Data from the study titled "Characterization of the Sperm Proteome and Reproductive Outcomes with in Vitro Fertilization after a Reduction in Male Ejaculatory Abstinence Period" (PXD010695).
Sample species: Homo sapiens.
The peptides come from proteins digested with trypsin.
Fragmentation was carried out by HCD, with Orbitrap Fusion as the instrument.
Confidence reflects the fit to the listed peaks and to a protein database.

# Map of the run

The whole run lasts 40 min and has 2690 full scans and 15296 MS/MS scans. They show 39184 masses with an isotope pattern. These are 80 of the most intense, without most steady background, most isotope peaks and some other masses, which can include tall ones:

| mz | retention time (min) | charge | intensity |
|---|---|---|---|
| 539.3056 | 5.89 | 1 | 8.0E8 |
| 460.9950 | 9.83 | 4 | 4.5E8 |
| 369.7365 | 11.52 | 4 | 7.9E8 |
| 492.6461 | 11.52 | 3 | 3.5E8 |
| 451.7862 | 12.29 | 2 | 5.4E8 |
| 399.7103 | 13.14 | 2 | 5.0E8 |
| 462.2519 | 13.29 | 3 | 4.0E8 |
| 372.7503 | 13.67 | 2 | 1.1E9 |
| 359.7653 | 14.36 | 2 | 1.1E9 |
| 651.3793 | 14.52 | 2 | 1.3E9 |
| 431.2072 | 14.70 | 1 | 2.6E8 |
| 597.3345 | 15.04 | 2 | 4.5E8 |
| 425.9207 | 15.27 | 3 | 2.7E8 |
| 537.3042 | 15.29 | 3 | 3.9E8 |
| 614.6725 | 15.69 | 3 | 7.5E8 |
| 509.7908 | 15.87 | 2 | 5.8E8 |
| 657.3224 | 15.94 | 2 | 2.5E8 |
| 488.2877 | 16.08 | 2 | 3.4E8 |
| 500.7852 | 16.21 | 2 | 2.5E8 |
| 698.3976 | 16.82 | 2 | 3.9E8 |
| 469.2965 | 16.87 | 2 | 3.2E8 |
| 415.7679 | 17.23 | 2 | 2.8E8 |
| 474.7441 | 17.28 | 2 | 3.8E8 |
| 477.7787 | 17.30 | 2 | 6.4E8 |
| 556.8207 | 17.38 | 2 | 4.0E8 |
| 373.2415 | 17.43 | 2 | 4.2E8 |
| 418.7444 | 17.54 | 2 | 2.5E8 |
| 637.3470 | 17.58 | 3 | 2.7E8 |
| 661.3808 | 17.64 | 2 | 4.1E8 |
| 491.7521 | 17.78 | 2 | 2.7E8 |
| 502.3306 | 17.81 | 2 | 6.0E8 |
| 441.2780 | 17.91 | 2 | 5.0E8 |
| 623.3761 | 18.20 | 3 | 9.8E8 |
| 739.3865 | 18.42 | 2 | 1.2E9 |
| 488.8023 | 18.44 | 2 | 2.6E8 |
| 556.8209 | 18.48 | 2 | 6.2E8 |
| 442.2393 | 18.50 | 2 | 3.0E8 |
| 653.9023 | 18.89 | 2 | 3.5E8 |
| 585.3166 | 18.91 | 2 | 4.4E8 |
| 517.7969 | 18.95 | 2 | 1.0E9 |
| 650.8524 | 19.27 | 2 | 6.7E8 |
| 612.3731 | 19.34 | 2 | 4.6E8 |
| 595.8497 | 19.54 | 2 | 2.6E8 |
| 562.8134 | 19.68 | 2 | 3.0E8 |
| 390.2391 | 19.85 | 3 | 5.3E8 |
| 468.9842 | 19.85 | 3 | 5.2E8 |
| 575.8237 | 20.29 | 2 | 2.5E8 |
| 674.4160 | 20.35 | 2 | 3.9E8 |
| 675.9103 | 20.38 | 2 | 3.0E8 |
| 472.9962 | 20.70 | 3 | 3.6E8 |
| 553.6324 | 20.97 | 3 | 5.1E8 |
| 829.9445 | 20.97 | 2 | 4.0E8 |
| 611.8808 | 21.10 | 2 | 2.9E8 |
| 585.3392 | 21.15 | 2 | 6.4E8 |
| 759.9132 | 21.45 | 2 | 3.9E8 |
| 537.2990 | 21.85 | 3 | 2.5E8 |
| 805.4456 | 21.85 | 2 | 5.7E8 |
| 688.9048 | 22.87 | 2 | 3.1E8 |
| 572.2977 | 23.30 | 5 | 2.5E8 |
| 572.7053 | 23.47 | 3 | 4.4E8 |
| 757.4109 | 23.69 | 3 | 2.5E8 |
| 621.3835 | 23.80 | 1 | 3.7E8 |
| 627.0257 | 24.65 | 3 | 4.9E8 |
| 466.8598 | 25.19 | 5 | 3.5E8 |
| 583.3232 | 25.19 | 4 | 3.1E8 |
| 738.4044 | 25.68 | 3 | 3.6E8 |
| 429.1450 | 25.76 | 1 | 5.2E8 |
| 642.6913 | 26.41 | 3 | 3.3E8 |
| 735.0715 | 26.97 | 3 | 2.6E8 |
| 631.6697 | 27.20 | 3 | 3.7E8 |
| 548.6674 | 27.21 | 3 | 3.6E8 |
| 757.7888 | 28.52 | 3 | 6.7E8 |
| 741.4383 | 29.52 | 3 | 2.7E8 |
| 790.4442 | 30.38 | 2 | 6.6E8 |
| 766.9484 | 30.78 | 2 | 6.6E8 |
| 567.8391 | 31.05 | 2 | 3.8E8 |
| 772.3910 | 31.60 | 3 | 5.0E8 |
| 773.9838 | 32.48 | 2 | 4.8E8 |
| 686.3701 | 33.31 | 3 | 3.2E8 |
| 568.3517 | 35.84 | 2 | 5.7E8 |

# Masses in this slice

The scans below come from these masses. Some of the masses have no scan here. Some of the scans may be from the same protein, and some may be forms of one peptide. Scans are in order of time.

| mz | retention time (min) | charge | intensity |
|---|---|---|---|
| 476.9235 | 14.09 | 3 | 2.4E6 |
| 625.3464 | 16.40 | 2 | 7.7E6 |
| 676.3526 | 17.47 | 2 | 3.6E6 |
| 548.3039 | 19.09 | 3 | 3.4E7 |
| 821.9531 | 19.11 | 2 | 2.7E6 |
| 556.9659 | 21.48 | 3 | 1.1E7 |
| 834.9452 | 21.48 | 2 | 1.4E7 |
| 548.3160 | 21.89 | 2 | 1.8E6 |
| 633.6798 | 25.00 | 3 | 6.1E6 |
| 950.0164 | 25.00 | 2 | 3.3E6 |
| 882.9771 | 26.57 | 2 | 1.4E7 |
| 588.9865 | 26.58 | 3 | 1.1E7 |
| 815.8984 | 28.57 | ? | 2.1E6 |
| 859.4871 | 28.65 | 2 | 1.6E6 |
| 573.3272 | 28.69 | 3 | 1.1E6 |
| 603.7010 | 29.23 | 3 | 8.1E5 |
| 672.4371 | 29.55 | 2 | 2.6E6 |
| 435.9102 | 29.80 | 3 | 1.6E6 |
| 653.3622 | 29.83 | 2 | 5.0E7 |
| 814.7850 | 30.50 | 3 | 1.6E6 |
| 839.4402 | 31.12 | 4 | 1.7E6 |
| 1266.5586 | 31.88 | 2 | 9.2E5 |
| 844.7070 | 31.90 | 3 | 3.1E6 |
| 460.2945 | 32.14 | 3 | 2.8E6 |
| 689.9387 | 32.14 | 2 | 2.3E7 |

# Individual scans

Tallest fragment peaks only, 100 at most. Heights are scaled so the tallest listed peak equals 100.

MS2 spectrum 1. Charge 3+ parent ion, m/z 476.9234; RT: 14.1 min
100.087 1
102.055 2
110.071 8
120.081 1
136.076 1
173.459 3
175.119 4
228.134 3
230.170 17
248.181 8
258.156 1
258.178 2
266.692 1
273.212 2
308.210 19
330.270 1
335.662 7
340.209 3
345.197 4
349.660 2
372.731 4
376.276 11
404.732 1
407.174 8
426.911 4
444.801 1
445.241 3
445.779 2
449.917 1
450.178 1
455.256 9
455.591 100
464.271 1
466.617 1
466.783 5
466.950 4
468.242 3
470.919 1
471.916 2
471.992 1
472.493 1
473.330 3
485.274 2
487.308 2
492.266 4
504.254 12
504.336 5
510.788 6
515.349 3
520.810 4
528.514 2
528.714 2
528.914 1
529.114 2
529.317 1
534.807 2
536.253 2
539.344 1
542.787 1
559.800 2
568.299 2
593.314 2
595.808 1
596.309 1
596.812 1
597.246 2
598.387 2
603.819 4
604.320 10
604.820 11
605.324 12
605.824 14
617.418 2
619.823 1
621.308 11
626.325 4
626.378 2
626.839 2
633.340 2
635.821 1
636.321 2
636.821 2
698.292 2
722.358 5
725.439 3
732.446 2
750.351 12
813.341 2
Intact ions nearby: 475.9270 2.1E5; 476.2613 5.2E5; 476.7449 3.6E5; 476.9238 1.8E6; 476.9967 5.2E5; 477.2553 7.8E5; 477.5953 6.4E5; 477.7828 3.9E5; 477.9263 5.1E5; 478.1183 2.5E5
Fragment ions:
imm E 102.06
imm F 120.08
tag ion 230.17
y2-NH3(2+) 258.18
y2(2+) 266.69
y3-CH4SO(2+) 308.21
y3(2+) 340.21
b1 345.20
y4-CH4SO(2+) 372.73
y1 376.28
y4(2+) 404.73
p-CH4SO(3+) 455.59
a2 464.27
p-H2O(3+) 470.92
b2 492.27
y6-CH4SO(2+) 510.79
y2-NH3 515.35
y6(2+) 542.79
a3 593.31
b3 621.31
a4 722.36
b4 750.35
First choice: (tmt)-DFEEM(ox)RK(tmt)
P(correct): 85%
Lower-ranked matches: none

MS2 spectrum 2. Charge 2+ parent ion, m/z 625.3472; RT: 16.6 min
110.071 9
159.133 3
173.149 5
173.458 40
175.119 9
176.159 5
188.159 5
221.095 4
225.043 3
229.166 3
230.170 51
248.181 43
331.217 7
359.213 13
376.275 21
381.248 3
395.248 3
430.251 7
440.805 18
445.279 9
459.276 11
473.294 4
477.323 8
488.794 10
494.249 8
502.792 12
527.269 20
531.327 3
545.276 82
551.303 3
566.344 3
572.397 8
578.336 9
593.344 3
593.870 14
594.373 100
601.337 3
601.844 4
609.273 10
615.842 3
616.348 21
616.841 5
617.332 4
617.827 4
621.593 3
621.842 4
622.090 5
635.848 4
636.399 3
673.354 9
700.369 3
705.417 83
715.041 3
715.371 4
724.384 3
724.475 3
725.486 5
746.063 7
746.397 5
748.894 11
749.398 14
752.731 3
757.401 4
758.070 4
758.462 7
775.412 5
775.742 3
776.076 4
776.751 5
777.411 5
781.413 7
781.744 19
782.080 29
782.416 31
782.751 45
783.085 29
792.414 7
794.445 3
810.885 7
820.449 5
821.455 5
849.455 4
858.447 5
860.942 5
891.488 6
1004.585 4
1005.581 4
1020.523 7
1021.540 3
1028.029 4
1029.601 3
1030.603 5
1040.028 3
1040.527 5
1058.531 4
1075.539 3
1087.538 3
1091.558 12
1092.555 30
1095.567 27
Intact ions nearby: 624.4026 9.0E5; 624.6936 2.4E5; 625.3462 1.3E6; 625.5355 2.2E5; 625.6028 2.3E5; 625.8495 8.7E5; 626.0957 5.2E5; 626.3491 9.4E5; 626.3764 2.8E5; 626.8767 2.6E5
Fragment ions:
tag ion 230.17
a1 331.22
b1 359.21
y1 376.28
b2 430.25
y2 477.32
b3-H2O 527.27
b3 545.28
p-H2O(2+) 616.35
p-NH3(2+) 616.84
y4 705.42
y5 820.45
y6 891.49
First choice: (tmt)-EADPMTK(tmt)
P(correct): 98%
Lower-ranked matches: none

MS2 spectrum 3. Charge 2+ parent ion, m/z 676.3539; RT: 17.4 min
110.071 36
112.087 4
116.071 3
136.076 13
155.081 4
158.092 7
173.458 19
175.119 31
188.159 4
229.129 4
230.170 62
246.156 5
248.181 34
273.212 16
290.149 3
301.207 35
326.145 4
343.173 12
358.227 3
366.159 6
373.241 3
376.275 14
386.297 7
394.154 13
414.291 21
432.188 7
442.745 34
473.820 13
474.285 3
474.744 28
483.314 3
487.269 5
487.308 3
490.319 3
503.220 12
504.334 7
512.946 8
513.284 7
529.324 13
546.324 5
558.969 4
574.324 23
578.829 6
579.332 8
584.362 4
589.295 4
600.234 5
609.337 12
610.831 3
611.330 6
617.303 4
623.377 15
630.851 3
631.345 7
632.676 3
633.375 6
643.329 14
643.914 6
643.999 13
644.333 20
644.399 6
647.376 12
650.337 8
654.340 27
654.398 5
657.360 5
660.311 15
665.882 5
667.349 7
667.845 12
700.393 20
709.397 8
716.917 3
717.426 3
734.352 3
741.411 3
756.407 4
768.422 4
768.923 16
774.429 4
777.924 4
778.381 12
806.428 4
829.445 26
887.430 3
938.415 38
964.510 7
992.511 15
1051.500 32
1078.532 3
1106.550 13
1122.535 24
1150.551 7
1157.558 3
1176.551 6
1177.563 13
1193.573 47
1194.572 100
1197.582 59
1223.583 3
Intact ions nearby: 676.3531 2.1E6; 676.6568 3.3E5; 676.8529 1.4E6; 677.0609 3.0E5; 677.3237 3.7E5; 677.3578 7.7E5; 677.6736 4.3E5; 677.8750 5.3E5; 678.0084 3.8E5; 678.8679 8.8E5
Fragment ions:
imm R-NH3 112.09
imm Y 136.08
y1-NH3 158.09
y1 175.12
y2-NH3 229.13
tag ion 230.17
y2 246.16
a1 273.21
b1 301.21
y3-NH3 343.17
a2 386.30
b2 414.29
internal PGYN 432.19
a3 546.32
b3 574.32
b4-H2O 657.36
y6-NH3 660.31
p-H2O(2+) 667.35
p-NH3(2+) 667.85
y7 778.38
b6 829.45
y8 938.42
a7 964.51
b7 992.51
y9 1051.50
b8 1106.55
First choice: (tmt)-ALC(cam)TPGYNAR
P(correct): 99%
Lower-ranked matches: none

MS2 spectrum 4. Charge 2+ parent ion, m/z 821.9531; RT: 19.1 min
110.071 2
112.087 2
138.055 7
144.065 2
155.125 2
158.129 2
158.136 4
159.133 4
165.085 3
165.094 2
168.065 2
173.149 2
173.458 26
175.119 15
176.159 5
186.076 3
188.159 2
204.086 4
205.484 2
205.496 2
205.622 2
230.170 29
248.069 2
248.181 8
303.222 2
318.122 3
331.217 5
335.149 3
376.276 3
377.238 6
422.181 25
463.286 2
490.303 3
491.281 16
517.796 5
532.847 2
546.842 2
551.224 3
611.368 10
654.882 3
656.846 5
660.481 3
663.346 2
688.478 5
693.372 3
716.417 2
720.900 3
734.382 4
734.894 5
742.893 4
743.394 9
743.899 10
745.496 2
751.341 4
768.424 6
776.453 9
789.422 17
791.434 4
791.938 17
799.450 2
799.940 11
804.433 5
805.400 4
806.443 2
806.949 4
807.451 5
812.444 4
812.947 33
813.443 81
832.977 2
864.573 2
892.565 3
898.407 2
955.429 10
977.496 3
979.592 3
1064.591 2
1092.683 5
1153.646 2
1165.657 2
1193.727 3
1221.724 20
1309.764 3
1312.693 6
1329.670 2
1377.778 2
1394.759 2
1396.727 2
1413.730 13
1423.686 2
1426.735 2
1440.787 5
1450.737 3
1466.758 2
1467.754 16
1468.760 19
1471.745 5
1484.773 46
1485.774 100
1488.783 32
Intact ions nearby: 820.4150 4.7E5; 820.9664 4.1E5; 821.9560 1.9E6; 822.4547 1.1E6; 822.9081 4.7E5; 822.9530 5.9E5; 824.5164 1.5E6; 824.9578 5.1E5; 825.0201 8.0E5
Fragment ions:
imm R-NH3 112.09
y1 175.12
tag ion 230.17
a1 303.22
y2-NH3 318.12
b1 331.22
y2 335.15
y3 422.18
b5(2+) 490.30
b6(2+) 546.84
y4 551.22
b7(2+) 611.37
b8(2+) 654.88
y9(2+) 656.85
a2 660.48
b2 688.48
b9(2+) 734.89
b3 745.50
y6 751.34
p-H2O(2+) 812.95
p-NH3(2+) 813.44
a4 864.57
b4 892.57
y7 898.41
y8 955.43
b5 979.59
b6 1092.68
a7 1193.73
b7 1221.72
y9 1312.69
First choice: (tmt)-TK(tmt)GFSLESC(cam)R
P(correct): 99%
Lower-ranked matches: none

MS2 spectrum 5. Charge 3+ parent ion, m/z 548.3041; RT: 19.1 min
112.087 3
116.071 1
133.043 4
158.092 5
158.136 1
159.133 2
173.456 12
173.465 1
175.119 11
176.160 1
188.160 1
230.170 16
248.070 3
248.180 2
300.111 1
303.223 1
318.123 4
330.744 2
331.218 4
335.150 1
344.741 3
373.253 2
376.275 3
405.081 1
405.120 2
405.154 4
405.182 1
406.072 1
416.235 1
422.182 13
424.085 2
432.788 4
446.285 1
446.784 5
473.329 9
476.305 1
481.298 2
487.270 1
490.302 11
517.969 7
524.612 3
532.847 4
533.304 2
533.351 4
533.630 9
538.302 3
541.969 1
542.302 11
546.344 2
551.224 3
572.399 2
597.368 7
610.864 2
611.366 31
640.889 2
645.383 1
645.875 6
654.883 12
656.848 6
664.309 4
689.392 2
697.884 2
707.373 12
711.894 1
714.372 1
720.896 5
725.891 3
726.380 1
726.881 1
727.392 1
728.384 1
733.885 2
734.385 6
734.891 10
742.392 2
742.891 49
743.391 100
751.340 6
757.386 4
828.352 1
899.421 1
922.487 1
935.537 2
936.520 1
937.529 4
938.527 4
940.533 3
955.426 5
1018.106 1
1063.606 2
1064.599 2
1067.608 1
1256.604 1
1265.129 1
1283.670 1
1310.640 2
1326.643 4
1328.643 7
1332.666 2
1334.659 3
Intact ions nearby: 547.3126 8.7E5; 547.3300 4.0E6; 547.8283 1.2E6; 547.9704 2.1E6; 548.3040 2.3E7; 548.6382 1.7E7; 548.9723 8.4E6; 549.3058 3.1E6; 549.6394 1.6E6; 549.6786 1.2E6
The same neutral mass as scan 4, in a different charge state and at about the same time. Shared peaks include that scan's b9(2+), y1, y2, y3, y4, y6, y8 and y9(2+).
Fragment ions:
imm R-NH3 112.09
imm C(cam) 133.04
y1-NH3 158.09
y1 175.12
tag ion 230.17
a1 303.22
y2-NH3 318.12
b1 331.22
y2 335.15
b2(2+) 344.74
b3(2+) 373.25
y3-NH3 405.15
y3 422.18
b4(2+) 446.78
b5-H2O(2+) 481.30
b5(2+) 490.30
p-H2O(3+) 542.30
y4 551.22
b7(2+) 611.37
b8-H2O(2+) 645.88
b8(2+) 654.88
y9(2+) 656.85
y5 664.31
b9-H2O(2+) 725.89
b9-NH3(2+) 726.38
b9-NH3(2+) isotope 726.88
b9(2+) 734.89
y6 751.34
y8 955.43
First choice: (tmt)-TK(tmt)GFSLESC(cam)R
P(correct): 99%
Lower-ranked matches: none

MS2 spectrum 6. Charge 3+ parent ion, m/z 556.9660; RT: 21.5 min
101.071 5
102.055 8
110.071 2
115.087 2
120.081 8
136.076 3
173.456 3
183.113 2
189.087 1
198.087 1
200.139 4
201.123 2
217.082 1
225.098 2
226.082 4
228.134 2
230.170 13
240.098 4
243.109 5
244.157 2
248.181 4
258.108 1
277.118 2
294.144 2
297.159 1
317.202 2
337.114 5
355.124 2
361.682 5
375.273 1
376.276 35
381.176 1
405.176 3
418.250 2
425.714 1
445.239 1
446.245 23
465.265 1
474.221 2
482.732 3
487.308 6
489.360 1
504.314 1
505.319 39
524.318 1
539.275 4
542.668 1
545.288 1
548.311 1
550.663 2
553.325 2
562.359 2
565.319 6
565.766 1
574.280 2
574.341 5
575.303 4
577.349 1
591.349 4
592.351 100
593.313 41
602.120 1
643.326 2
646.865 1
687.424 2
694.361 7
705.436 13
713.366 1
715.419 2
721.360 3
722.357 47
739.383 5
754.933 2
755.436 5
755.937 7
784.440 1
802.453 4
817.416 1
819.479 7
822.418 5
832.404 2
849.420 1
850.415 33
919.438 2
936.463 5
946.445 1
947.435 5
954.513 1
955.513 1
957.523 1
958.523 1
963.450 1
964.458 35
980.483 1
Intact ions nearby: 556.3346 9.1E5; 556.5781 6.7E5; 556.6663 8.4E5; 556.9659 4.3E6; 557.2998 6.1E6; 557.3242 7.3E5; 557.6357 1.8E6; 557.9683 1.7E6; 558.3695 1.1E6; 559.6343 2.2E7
Fragment ions:
imm Q 101.07
imm E 102.06
imm F 120.08
internal LS-H2O 183.11
internal SE-CO 189.09
internal NL-CO 200.14
internal LS 201.12
internal SE 217.08
internal NL 228.13
tag ion 230.17
internal EQ-H2O 240.10
internal QN 243.11
y2-H2O(2+) 244.16
internal EQ 258.11
internal EF 277.12
b1 317.20
y1 376.28
internal FEQ 405.18
a2 418.25
b2 446.25
y6-H2O(2+) 465.27
y2-H2O 487.31
y2 505.32
a3 565.32
y3-H2O 574.34
b3-H2O 575.30
y3 592.35
b3 593.31
y4-H2O 687.42
a4 694.36
y4 705.44
b4 722.36
y5-NH3 802.45
y5 819.48
a5 822.42
b5-H2O 832.40
b5 850.42
a6 936.46
b6-H2O 946.45
b6-NH3 947.44
b6 964.46
First choice: (tmt)-SEFEQNLSEK(tmt)
P(correct): 99%
Lower-ranked matches: none

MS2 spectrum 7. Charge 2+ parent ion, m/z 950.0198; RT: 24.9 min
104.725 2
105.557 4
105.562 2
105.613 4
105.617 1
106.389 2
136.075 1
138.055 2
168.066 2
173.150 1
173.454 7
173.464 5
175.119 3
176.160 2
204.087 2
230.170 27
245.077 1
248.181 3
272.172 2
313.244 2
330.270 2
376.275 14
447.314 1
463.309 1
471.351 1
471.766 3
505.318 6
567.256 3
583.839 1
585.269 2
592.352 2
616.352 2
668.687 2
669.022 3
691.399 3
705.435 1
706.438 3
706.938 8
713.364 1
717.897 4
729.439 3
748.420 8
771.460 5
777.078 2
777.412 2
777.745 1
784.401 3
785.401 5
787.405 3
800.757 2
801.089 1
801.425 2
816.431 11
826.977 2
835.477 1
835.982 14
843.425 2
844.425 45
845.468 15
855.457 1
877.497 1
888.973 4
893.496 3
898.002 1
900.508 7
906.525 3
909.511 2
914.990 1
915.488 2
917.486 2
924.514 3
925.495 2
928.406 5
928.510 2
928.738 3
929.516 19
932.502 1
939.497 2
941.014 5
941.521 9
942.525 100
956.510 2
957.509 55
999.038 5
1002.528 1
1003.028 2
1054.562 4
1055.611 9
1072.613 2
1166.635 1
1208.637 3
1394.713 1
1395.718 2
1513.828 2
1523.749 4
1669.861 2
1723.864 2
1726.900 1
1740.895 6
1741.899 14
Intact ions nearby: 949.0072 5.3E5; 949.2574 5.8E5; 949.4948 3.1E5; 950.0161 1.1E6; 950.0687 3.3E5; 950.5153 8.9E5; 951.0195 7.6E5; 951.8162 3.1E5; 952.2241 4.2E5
Fragment ions:
tag ion 230.17
internal DE 245.08
y1 376.28
internal K(tmt)L 471.35
y6(2+) 471.77
y2 505.32
internal PPGWE 567.26
internal EEK(tmt) 616.35
y3 691.40
y8(2+) 706.94
internal EEK(tmt)L 729.44
y4 748.42
y9(2+) 771.46
a5 816.43
y10-H2O(2+) 826.98
y10(2+) 835.98
b5 844.43
y5 845.47
y11(2+) 893.50
y6-H2O 924.51
y6-NH3 925.50
a6 929.52
b6-H2O 939.50
p-H2O(2+) 941.01
p-H2O(2+) isotope 941.52
y6 942.53
b6 957.51
b7 1054.56
y7 1055.61
b9 1208.64
b10 1394.71
b10 isotope 1395.72
b11 1523.75
First choice: (ac)-ADEEK(tmt)LPPGWEK(tmt)
P(correct): 99%
Lower-ranked matches: none

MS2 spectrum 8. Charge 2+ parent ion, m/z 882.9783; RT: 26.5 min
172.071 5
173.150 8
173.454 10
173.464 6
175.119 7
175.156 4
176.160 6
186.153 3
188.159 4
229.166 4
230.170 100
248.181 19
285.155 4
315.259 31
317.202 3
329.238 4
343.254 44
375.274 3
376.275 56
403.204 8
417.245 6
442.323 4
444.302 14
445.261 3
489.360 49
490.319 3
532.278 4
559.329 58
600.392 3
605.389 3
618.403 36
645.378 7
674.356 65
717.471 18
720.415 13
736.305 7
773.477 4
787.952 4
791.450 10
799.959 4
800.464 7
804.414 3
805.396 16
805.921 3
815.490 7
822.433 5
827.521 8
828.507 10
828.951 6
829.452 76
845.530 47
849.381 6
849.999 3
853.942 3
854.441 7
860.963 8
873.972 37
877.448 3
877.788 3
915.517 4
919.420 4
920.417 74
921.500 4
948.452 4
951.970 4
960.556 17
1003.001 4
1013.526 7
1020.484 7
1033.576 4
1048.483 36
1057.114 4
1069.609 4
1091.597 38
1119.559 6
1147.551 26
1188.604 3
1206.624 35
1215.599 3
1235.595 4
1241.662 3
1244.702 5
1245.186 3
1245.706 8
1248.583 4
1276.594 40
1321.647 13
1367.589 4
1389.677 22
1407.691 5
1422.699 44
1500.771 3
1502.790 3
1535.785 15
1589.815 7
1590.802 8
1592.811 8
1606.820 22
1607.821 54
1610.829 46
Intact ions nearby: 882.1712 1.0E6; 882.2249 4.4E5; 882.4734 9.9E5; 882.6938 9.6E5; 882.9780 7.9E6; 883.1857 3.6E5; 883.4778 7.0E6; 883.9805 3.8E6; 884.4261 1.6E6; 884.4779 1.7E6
Fragment ions:
tag ion 230.17
a1 315.26
b1 343.25
y1 376.28
b2 444.30
y2 489.36
b3 559.33
y3-H2O 600.39
y3 618.40
b4 674.36
y4 717.47
b5 805.40
y5-H2O 827.52
y5-NH3 828.51
y5 845.53
p-H2O(2+) 873.97
b6 920.42
y6 960.56
a7 1020.48
b7 1048.48
y7 1091.60
a8 1119.56
b8 1147.55
y8-H2O 1188.60
y8 1206.62
b9 1276.59
y9 1321.65
b10 1389.68
y10 1422.70
First choice: (tmt)-ITDDMDQVELK(tmt)
P(correct): 99%
Lower-ranked matches: none

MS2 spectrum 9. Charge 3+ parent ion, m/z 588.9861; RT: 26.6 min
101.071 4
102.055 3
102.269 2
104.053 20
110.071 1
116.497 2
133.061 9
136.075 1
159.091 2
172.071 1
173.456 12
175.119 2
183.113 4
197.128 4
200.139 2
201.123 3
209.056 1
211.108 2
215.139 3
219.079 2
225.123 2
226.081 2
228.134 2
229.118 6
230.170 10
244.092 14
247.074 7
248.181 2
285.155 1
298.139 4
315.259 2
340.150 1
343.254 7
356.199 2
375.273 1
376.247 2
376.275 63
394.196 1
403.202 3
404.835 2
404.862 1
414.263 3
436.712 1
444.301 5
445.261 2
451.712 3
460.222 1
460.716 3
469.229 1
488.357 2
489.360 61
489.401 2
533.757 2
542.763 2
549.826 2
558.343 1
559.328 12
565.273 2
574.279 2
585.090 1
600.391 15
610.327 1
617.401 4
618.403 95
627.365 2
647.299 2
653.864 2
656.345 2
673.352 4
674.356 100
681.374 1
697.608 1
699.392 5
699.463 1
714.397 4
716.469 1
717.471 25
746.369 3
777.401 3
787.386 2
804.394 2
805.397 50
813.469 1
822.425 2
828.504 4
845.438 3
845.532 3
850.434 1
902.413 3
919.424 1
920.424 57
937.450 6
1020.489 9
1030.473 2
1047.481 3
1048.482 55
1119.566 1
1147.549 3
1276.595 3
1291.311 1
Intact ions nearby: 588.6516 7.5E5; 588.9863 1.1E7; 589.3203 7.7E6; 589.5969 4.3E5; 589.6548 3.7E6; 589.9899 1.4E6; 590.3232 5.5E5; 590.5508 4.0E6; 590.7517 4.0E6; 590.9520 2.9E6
The same neutral mass as scan 8, at another charge and at about the same time. The peaks in common include scan 8's b7, b8, b9, y1, y2, y3, y4 and y5.
Fragment ions:
imm Q 101.07
imm E 102.06
imm M 104.05
internal QV-CO 200.14
internal VE-CO 201.12
internal VE-H2O 211.11
internal DM-CO 219.08
internal QV 228.13
internal VE 229.12
tag ion 230.17
internal DQ 244.09
internal DM 247.07
a1 315.26
b1 343.25
y1 376.28
y5-H2O(2+) 414.26
b2 444.30
y2 489.36
b3 559.33
y3-H2O 600.39
y3 618.40
b4-H2O 656.35
b4 674.36
y4-H2O 699.46
y4 717.47
a5 777.40
b5-H2O 787.39
b5 805.40
y5-NH3 828.50
y5 845.53
b6-H2O 902.41
b6 920.42
a7 1020.49
b7-H2O 1030.47
b7 1048.48
b8 1147.55
b9 1276.60
First choice: (tmt)-ITDDMDQVELK(tmt)
P(correct): 99%
Lower-ranked matches: none

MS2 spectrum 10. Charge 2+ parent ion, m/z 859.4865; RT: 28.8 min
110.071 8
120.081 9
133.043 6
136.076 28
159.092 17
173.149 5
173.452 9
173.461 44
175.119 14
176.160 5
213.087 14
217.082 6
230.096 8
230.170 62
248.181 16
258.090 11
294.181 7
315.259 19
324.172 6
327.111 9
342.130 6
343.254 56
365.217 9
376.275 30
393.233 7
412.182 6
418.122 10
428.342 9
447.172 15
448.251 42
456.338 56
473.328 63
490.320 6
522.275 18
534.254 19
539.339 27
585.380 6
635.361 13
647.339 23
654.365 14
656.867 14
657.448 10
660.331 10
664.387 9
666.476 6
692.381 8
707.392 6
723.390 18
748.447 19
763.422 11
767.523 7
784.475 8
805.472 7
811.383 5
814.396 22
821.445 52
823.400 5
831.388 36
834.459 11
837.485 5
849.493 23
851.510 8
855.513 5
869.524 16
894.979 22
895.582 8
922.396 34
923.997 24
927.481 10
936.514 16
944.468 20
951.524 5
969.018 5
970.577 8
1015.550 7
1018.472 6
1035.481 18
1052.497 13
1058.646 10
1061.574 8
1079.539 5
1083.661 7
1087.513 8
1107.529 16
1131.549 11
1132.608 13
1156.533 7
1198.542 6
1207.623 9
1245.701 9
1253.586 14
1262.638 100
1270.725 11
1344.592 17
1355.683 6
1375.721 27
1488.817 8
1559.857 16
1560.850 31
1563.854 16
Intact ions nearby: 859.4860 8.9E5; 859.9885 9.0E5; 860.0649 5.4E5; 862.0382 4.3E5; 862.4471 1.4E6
Fragment ions:
imm Y 136.08
y1 175.12
tag ion 230.17
a1 315.26
b1 343.25
a2 428.34
y4 448.25
b2 456.34
y6 660.33
b4 666.48
b5 767.52
y7 823.40
b6 895.58
y9-NH3 1035.48
y9 1052.50
b7 1058.65
y11 1262.64
b9 1270.73
y12 1375.72
First choice: (tmt)-LLPLTQYPDSSVR
P(correct): 99%
Lower-ranked matches: none

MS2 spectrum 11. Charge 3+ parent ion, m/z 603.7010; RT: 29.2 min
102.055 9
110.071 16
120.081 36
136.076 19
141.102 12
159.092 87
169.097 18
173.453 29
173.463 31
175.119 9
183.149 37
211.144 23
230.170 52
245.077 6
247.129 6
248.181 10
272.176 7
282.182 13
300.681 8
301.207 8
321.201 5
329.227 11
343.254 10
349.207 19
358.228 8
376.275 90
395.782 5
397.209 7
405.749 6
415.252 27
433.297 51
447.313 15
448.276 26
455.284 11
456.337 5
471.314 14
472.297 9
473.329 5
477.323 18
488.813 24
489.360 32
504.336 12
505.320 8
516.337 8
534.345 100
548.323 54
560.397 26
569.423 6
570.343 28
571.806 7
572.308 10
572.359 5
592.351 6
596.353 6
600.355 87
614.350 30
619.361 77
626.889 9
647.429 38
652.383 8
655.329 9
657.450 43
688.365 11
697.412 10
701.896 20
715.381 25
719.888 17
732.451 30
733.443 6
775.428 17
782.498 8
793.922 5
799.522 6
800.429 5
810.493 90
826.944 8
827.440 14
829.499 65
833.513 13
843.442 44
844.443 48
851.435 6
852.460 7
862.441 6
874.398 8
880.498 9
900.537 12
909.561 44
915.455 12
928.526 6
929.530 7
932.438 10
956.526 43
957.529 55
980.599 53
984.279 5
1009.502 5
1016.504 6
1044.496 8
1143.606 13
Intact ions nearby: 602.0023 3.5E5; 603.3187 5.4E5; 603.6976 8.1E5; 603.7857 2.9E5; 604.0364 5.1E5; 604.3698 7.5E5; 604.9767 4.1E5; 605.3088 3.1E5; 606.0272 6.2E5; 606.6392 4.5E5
Fragment ions:
imm E 102.06
tag ion 230.17
internal APL 282.18
b1 358.23
y1 376.28
internal PLAD 397.21
y6(2+) 415.25
y2 433.30
b2 471.31
y3 548.32
a3 572.36
b3 600.36
y4 619.36
b4 697.41
y5 732.45
a5 782.50
b5 810.49
y6 829.50
y7 900.54
b6 909.56
b7 980.60
First choice: (tmt)-QLEPLVAPLADGK(tmt)
P(correct): 99%
Lower-ranked matches: none

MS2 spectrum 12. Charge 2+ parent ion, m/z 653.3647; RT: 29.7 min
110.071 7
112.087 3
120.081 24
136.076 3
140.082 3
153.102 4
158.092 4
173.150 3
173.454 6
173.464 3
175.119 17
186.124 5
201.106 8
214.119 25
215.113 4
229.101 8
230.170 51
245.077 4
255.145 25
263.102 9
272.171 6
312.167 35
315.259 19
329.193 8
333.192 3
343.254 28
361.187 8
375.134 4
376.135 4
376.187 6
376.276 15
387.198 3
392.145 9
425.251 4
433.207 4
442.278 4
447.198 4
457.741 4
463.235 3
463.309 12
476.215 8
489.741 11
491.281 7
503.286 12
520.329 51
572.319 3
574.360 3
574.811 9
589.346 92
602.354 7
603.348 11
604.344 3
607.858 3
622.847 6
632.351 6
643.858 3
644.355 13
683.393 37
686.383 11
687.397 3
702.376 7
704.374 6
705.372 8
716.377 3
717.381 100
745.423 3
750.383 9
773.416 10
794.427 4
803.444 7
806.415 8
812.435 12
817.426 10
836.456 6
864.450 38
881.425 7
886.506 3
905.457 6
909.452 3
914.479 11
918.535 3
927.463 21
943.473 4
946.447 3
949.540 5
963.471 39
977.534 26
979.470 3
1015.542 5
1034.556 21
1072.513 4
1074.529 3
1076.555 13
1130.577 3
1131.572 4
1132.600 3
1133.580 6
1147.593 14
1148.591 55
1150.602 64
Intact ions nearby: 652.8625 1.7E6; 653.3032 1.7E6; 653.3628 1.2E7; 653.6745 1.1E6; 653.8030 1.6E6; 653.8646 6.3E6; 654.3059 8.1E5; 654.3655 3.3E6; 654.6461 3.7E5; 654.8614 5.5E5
Fragment ions:
imm R-NH3 112.09
imm F 120.08
y1-NH3 158.09
y1 175.12
tag ion 230.17
y2-NH3 255.15
internal DF 263.10
y2 272.17
y3-NH3 312.17
a1 315.26
y3 329.19
b1 343.25
internal C(cam)VD 375.13
internal DFL 376.19
y4-NH3 425.25
internal DFLG 433.21
y4 442.28
b2 503.29
y5-NH3 572.32
a3 574.36
y5 589.35
b3 602.35
p-H2O(2+) 644.36
y6 704.37
b4 717.38
y7 803.44
a5 836.46
b5 864.45
y8-NH3 946.45
a6 949.54
y8 963.47
b6 977.53
b7 1034.56
First choice: (tmt)-IC(cam)VDFLGPR
P(correct): 99%
Lower-ranked matches: none

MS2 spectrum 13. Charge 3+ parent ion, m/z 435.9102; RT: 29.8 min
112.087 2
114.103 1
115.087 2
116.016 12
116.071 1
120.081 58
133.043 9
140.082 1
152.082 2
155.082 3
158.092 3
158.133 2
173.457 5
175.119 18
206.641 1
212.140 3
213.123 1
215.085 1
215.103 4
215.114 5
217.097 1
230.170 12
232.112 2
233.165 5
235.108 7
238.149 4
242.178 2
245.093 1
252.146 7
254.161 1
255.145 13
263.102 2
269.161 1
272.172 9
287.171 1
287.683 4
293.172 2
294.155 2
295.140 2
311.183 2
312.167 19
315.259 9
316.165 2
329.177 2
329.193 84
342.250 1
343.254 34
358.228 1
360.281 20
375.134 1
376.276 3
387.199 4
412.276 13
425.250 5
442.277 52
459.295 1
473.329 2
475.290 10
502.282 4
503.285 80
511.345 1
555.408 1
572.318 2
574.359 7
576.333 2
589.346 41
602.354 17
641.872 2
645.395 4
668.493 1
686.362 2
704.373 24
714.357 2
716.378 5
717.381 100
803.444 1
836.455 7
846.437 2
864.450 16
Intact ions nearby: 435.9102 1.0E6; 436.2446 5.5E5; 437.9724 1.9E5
Same neutral mass as scan 12, at another charge and at about the same time. Recurring here: scan 12's b5, y1, y2, y3, y4, y5, y6 and y7.
Fragment ions:
imm R-NH3 112.09
imm F 120.08
imm C(cam) 133.04
internal GP 155.08
y1-NH3 158.09
y1 175.12
internal VD 215.10
tag ion 230.17
internal DF-CO 235.11
y2-H2O 254.16
y2-NH3 255.15
internal DF 263.10
y2 272.17
y3-H2O 311.18
y3-NH3 312.17
a1 315.26
y3 329.19
b1 343.25
internal C(cam)VD 375.13
y4-NH3 425.25
y4 442.28
a2 475.29
b2 503.29
y5-NH3 572.32
a3 574.36
y5 589.35
b3 602.35
y6-H2O 686.36
y6 704.37
b4 717.38
y7 803.44
a5 836.46
b5-H2O 846.44
b5 864.45
First choice: (tmt)-IC(cam)VDFLGPR
P(correct): 99%
Lower-ranked matches: none

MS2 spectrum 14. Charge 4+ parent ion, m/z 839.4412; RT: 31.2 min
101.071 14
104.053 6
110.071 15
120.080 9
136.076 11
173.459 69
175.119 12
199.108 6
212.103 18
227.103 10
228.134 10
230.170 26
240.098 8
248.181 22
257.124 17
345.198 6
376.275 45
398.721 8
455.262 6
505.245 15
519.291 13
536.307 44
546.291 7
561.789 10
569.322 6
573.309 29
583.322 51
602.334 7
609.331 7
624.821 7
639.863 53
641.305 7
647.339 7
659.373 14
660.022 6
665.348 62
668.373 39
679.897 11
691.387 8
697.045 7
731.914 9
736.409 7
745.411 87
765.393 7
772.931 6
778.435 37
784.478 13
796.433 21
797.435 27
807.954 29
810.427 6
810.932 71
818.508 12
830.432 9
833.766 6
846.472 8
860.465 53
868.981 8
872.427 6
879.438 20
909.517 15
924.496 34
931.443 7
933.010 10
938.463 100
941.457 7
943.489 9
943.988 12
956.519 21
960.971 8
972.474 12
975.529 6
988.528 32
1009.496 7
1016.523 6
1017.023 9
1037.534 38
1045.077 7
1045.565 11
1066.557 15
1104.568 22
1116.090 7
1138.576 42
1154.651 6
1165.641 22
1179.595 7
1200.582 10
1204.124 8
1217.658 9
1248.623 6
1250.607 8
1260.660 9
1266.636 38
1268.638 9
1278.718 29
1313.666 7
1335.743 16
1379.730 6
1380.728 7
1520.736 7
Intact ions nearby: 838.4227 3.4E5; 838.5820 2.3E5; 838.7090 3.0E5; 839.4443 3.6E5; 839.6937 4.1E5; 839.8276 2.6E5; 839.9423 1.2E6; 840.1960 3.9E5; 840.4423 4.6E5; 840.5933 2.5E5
Fragment ions:
imm Q 101.07
imm M 104.05
imm H 110.07
internal GPG 212.10
internal VQ 228.13
tag ion 230.17
internal QQ 257.12
y1 376.28
b5(2+) 398.72
b6(2+) 455.26
b7(2+) 519.29
y2 536.31
b3 546.29
b8(2+) 583.32
y8-H2O(2+) 624.82
b9(2+) 639.86
internal PGMVQQ 641.31
y3-H2O 647.34
b4 659.37
y3 665.35
b10(2+) 668.37
b12-H2O(2+) 736.41
b12(2+) 745.41
y4 778.44
b5 796.43
b13(2+) 810.93
b14(2+) 860.47
b6 909.52
b15(2+) 924.50
y5 938.46
b16(2+) 988.53
y6 1037.53
b17(2+) 1045.08
y7 1138.58
b8 1165.64
y8-H2O 1248.62
y8 1266.64
b9 1278.72
b10 1335.74
y9 1379.73
y9 isotope 1380.73
First choice: (tmt)-GMQIHIQQIGPGMVQQIQTVC(cam)IEC(cam)K(tmt)
P(correct): 99%
Lower-ranked matches: none

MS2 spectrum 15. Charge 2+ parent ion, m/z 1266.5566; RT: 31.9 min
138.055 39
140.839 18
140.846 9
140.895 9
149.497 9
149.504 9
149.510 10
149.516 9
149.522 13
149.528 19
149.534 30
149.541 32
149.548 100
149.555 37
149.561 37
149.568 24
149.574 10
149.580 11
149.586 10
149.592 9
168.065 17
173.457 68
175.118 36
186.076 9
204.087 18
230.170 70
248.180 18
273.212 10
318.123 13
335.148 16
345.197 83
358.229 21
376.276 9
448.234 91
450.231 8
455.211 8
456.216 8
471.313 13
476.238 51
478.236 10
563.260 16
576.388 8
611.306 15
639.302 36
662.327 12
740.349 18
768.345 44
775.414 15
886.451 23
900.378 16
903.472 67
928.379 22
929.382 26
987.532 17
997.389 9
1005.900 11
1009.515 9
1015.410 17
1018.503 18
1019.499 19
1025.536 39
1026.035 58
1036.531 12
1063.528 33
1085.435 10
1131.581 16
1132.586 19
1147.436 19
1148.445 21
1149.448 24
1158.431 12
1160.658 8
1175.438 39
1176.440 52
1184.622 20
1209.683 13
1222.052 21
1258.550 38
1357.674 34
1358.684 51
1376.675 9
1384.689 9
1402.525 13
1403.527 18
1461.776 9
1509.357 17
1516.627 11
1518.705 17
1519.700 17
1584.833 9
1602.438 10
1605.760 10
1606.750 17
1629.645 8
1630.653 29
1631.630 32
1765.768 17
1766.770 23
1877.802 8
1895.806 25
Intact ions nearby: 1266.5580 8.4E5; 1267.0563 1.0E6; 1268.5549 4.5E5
Fragment ions:
y1 175.12
tag ion 230.17
y2-NH3 318.12
y2 335.15
b1 345.20
y3 448.23
internal PELD 455.21
b2 476.24
y4 563.26
a3 611.31
b3 639.30
y5 662.33
a4 740.35
b4 768.35
y6 775.41
y7-NH3 886.45
a5 900.38
y7 903.47
b5 928.38
b6-H2O 997.39
b6 1015.41
y8 1018.50
y8 isotope 1019.50
y9 1131.58
y9 isotope 1132.59
a7 1147.44
a7 isotope 1148.45
a7 2nd isotope 1149.45
b7 1175.44
b7 isotope 1176.44
y11 1357.67
y11 isotope 1358.68
b11 1629.65
First choice: (tmt)-DMYEC(cam)SC(cam)PELDQLVDIC(cam)R
P(correct): 99%
Lower-ranked matches: none

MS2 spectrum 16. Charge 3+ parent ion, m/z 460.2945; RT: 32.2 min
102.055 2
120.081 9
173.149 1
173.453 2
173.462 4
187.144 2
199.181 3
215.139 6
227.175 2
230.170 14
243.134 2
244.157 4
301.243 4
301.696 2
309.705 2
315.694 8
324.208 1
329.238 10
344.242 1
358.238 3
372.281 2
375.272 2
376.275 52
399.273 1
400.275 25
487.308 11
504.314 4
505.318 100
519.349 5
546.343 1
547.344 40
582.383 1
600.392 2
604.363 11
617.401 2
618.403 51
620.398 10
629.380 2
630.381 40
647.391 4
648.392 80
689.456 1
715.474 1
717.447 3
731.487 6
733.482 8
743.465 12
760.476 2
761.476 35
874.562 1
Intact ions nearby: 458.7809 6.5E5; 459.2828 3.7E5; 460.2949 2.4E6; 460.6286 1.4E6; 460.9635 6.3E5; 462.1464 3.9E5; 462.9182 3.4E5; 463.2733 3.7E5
Fragment ions:
imm E 102.06
imm F 120.08
internal TL-CO 187.14
internal LL-CO 199.18
internal TL 215.14
internal LL 227.18
tag ion 230.17
internal LE 243.13
y2-H2O(2+) 244.16
a1 301.24
y3(2+) 309.71
b1 329.24
a2 372.28
y1 376.28
b2 400.28
y2-H2O 487.31
y2 505.32
a3 519.35
b3 547.34
y3-H2O 600.39
y3 618.40
a4 620.40
b4-H2O 630.38
b4 648.39
y4 731.49
a5 733.48
b5-H2O 743.47
b5 761.48
b6 874.56
First choice: (tmt)-VAFTLLEK(tmt)
P(correct): 99%
Lower-ranked matches: none

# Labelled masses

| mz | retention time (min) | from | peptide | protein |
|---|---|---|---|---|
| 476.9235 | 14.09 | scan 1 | (tmt)-DFEEM(ox)RK(tmt) | COX6C |
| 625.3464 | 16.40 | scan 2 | (tmt)-EADPMTK(tmt) | YKT6 |
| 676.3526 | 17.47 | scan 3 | (tmt)-ALC(cam)TPGYNAR | HGH1 |
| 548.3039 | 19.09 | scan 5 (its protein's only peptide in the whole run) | (tmt)-TK(tmt)GFSLESC(cam)R | CAPN1 (rests on one peptide) |
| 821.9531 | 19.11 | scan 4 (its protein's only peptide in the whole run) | (tmt)-TK(tmt)GFSLESC(cam)R | CAPN1 (rests on one peptide) |
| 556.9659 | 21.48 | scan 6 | (tmt)-SEFEQNLSEK(tmt) | IMMT |
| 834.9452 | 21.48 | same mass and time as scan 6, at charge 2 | (tmt)-SEFEQNLSEK(tmt) | IMMT |
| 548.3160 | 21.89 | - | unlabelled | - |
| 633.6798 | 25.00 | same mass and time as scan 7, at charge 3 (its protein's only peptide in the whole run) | (ac)-ADEEK(tmt)LPPGWEK(tmt) | PIN1 (or a close relative) (rests on one peptide) |
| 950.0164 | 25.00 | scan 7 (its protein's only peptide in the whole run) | (ac)-ADEEK(tmt)LPPGWEK(tmt) | PIN1 (or a close relative) (rests on one peptide) |
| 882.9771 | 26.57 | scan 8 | (tmt)-ITDDMDQVELK(tmt) | DNAJA4 |
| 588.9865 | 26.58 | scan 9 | (tmt)-ITDDMDQVELK(tmt) | DNAJA4 |
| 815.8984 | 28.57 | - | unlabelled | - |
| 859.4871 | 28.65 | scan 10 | (tmt)-LLPLTQYPDSSVR | HGH1 |
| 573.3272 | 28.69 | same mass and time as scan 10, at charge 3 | (tmt)-LLPLTQYPDSSVR | HGH1 |
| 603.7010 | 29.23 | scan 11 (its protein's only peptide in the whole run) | (tmt)-QLEPLVAPLADGK(tmt) | VPS39 (rests on one peptide) |
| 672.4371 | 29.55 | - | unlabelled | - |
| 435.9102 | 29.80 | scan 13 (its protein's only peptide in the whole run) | (tmt)-IC(cam)VDFLGPR | SPAG11B (rests on one peptide) |
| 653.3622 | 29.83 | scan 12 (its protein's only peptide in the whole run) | (tmt)-IC(cam)VDFLGPR | SPAG11B (rests on one peptide) |
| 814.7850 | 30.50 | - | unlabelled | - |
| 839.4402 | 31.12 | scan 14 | (tmt)-GMQIHIQQIGPGMVQQIQTVC(cam)IEC(cam)K(tmt) | DNAJA4 |
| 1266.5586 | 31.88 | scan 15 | (tmt)-DMYEC(cam)SC(cam)PELDQLVDIC(cam)R | GALK2 |
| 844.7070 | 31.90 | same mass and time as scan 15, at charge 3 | (tmt)-DMYEC(cam)SC(cam)PELDQLVDIC(cam)R | GALK2 |
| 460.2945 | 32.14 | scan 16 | (tmt)-VAFTLLEK(tmt) | YKT6 |
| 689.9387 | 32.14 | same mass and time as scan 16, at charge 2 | (tmt)-VAFTLLEK(tmt) | YKT6 |

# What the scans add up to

- Scans 2 and 16: 2 peptides of Synaptobrevin homolog YKT6 (YKT6, O15498). These scans cover residues 89-96 and 135-141 of its 198 residues.
- Scans 3 and 10: 2 peptides of Protein HGH1 homolog (HGH1, Q9BTY7). These scans cover residues 161-170 and 204-216 of its 390 residues.
- Scans 8, 9 and 14: 2 peptides of DnaJ homolog subfamily A member 4 (DNAJA4, Q8WW22). These scans cover residues 158-182 and 355-365 of its 397 residues.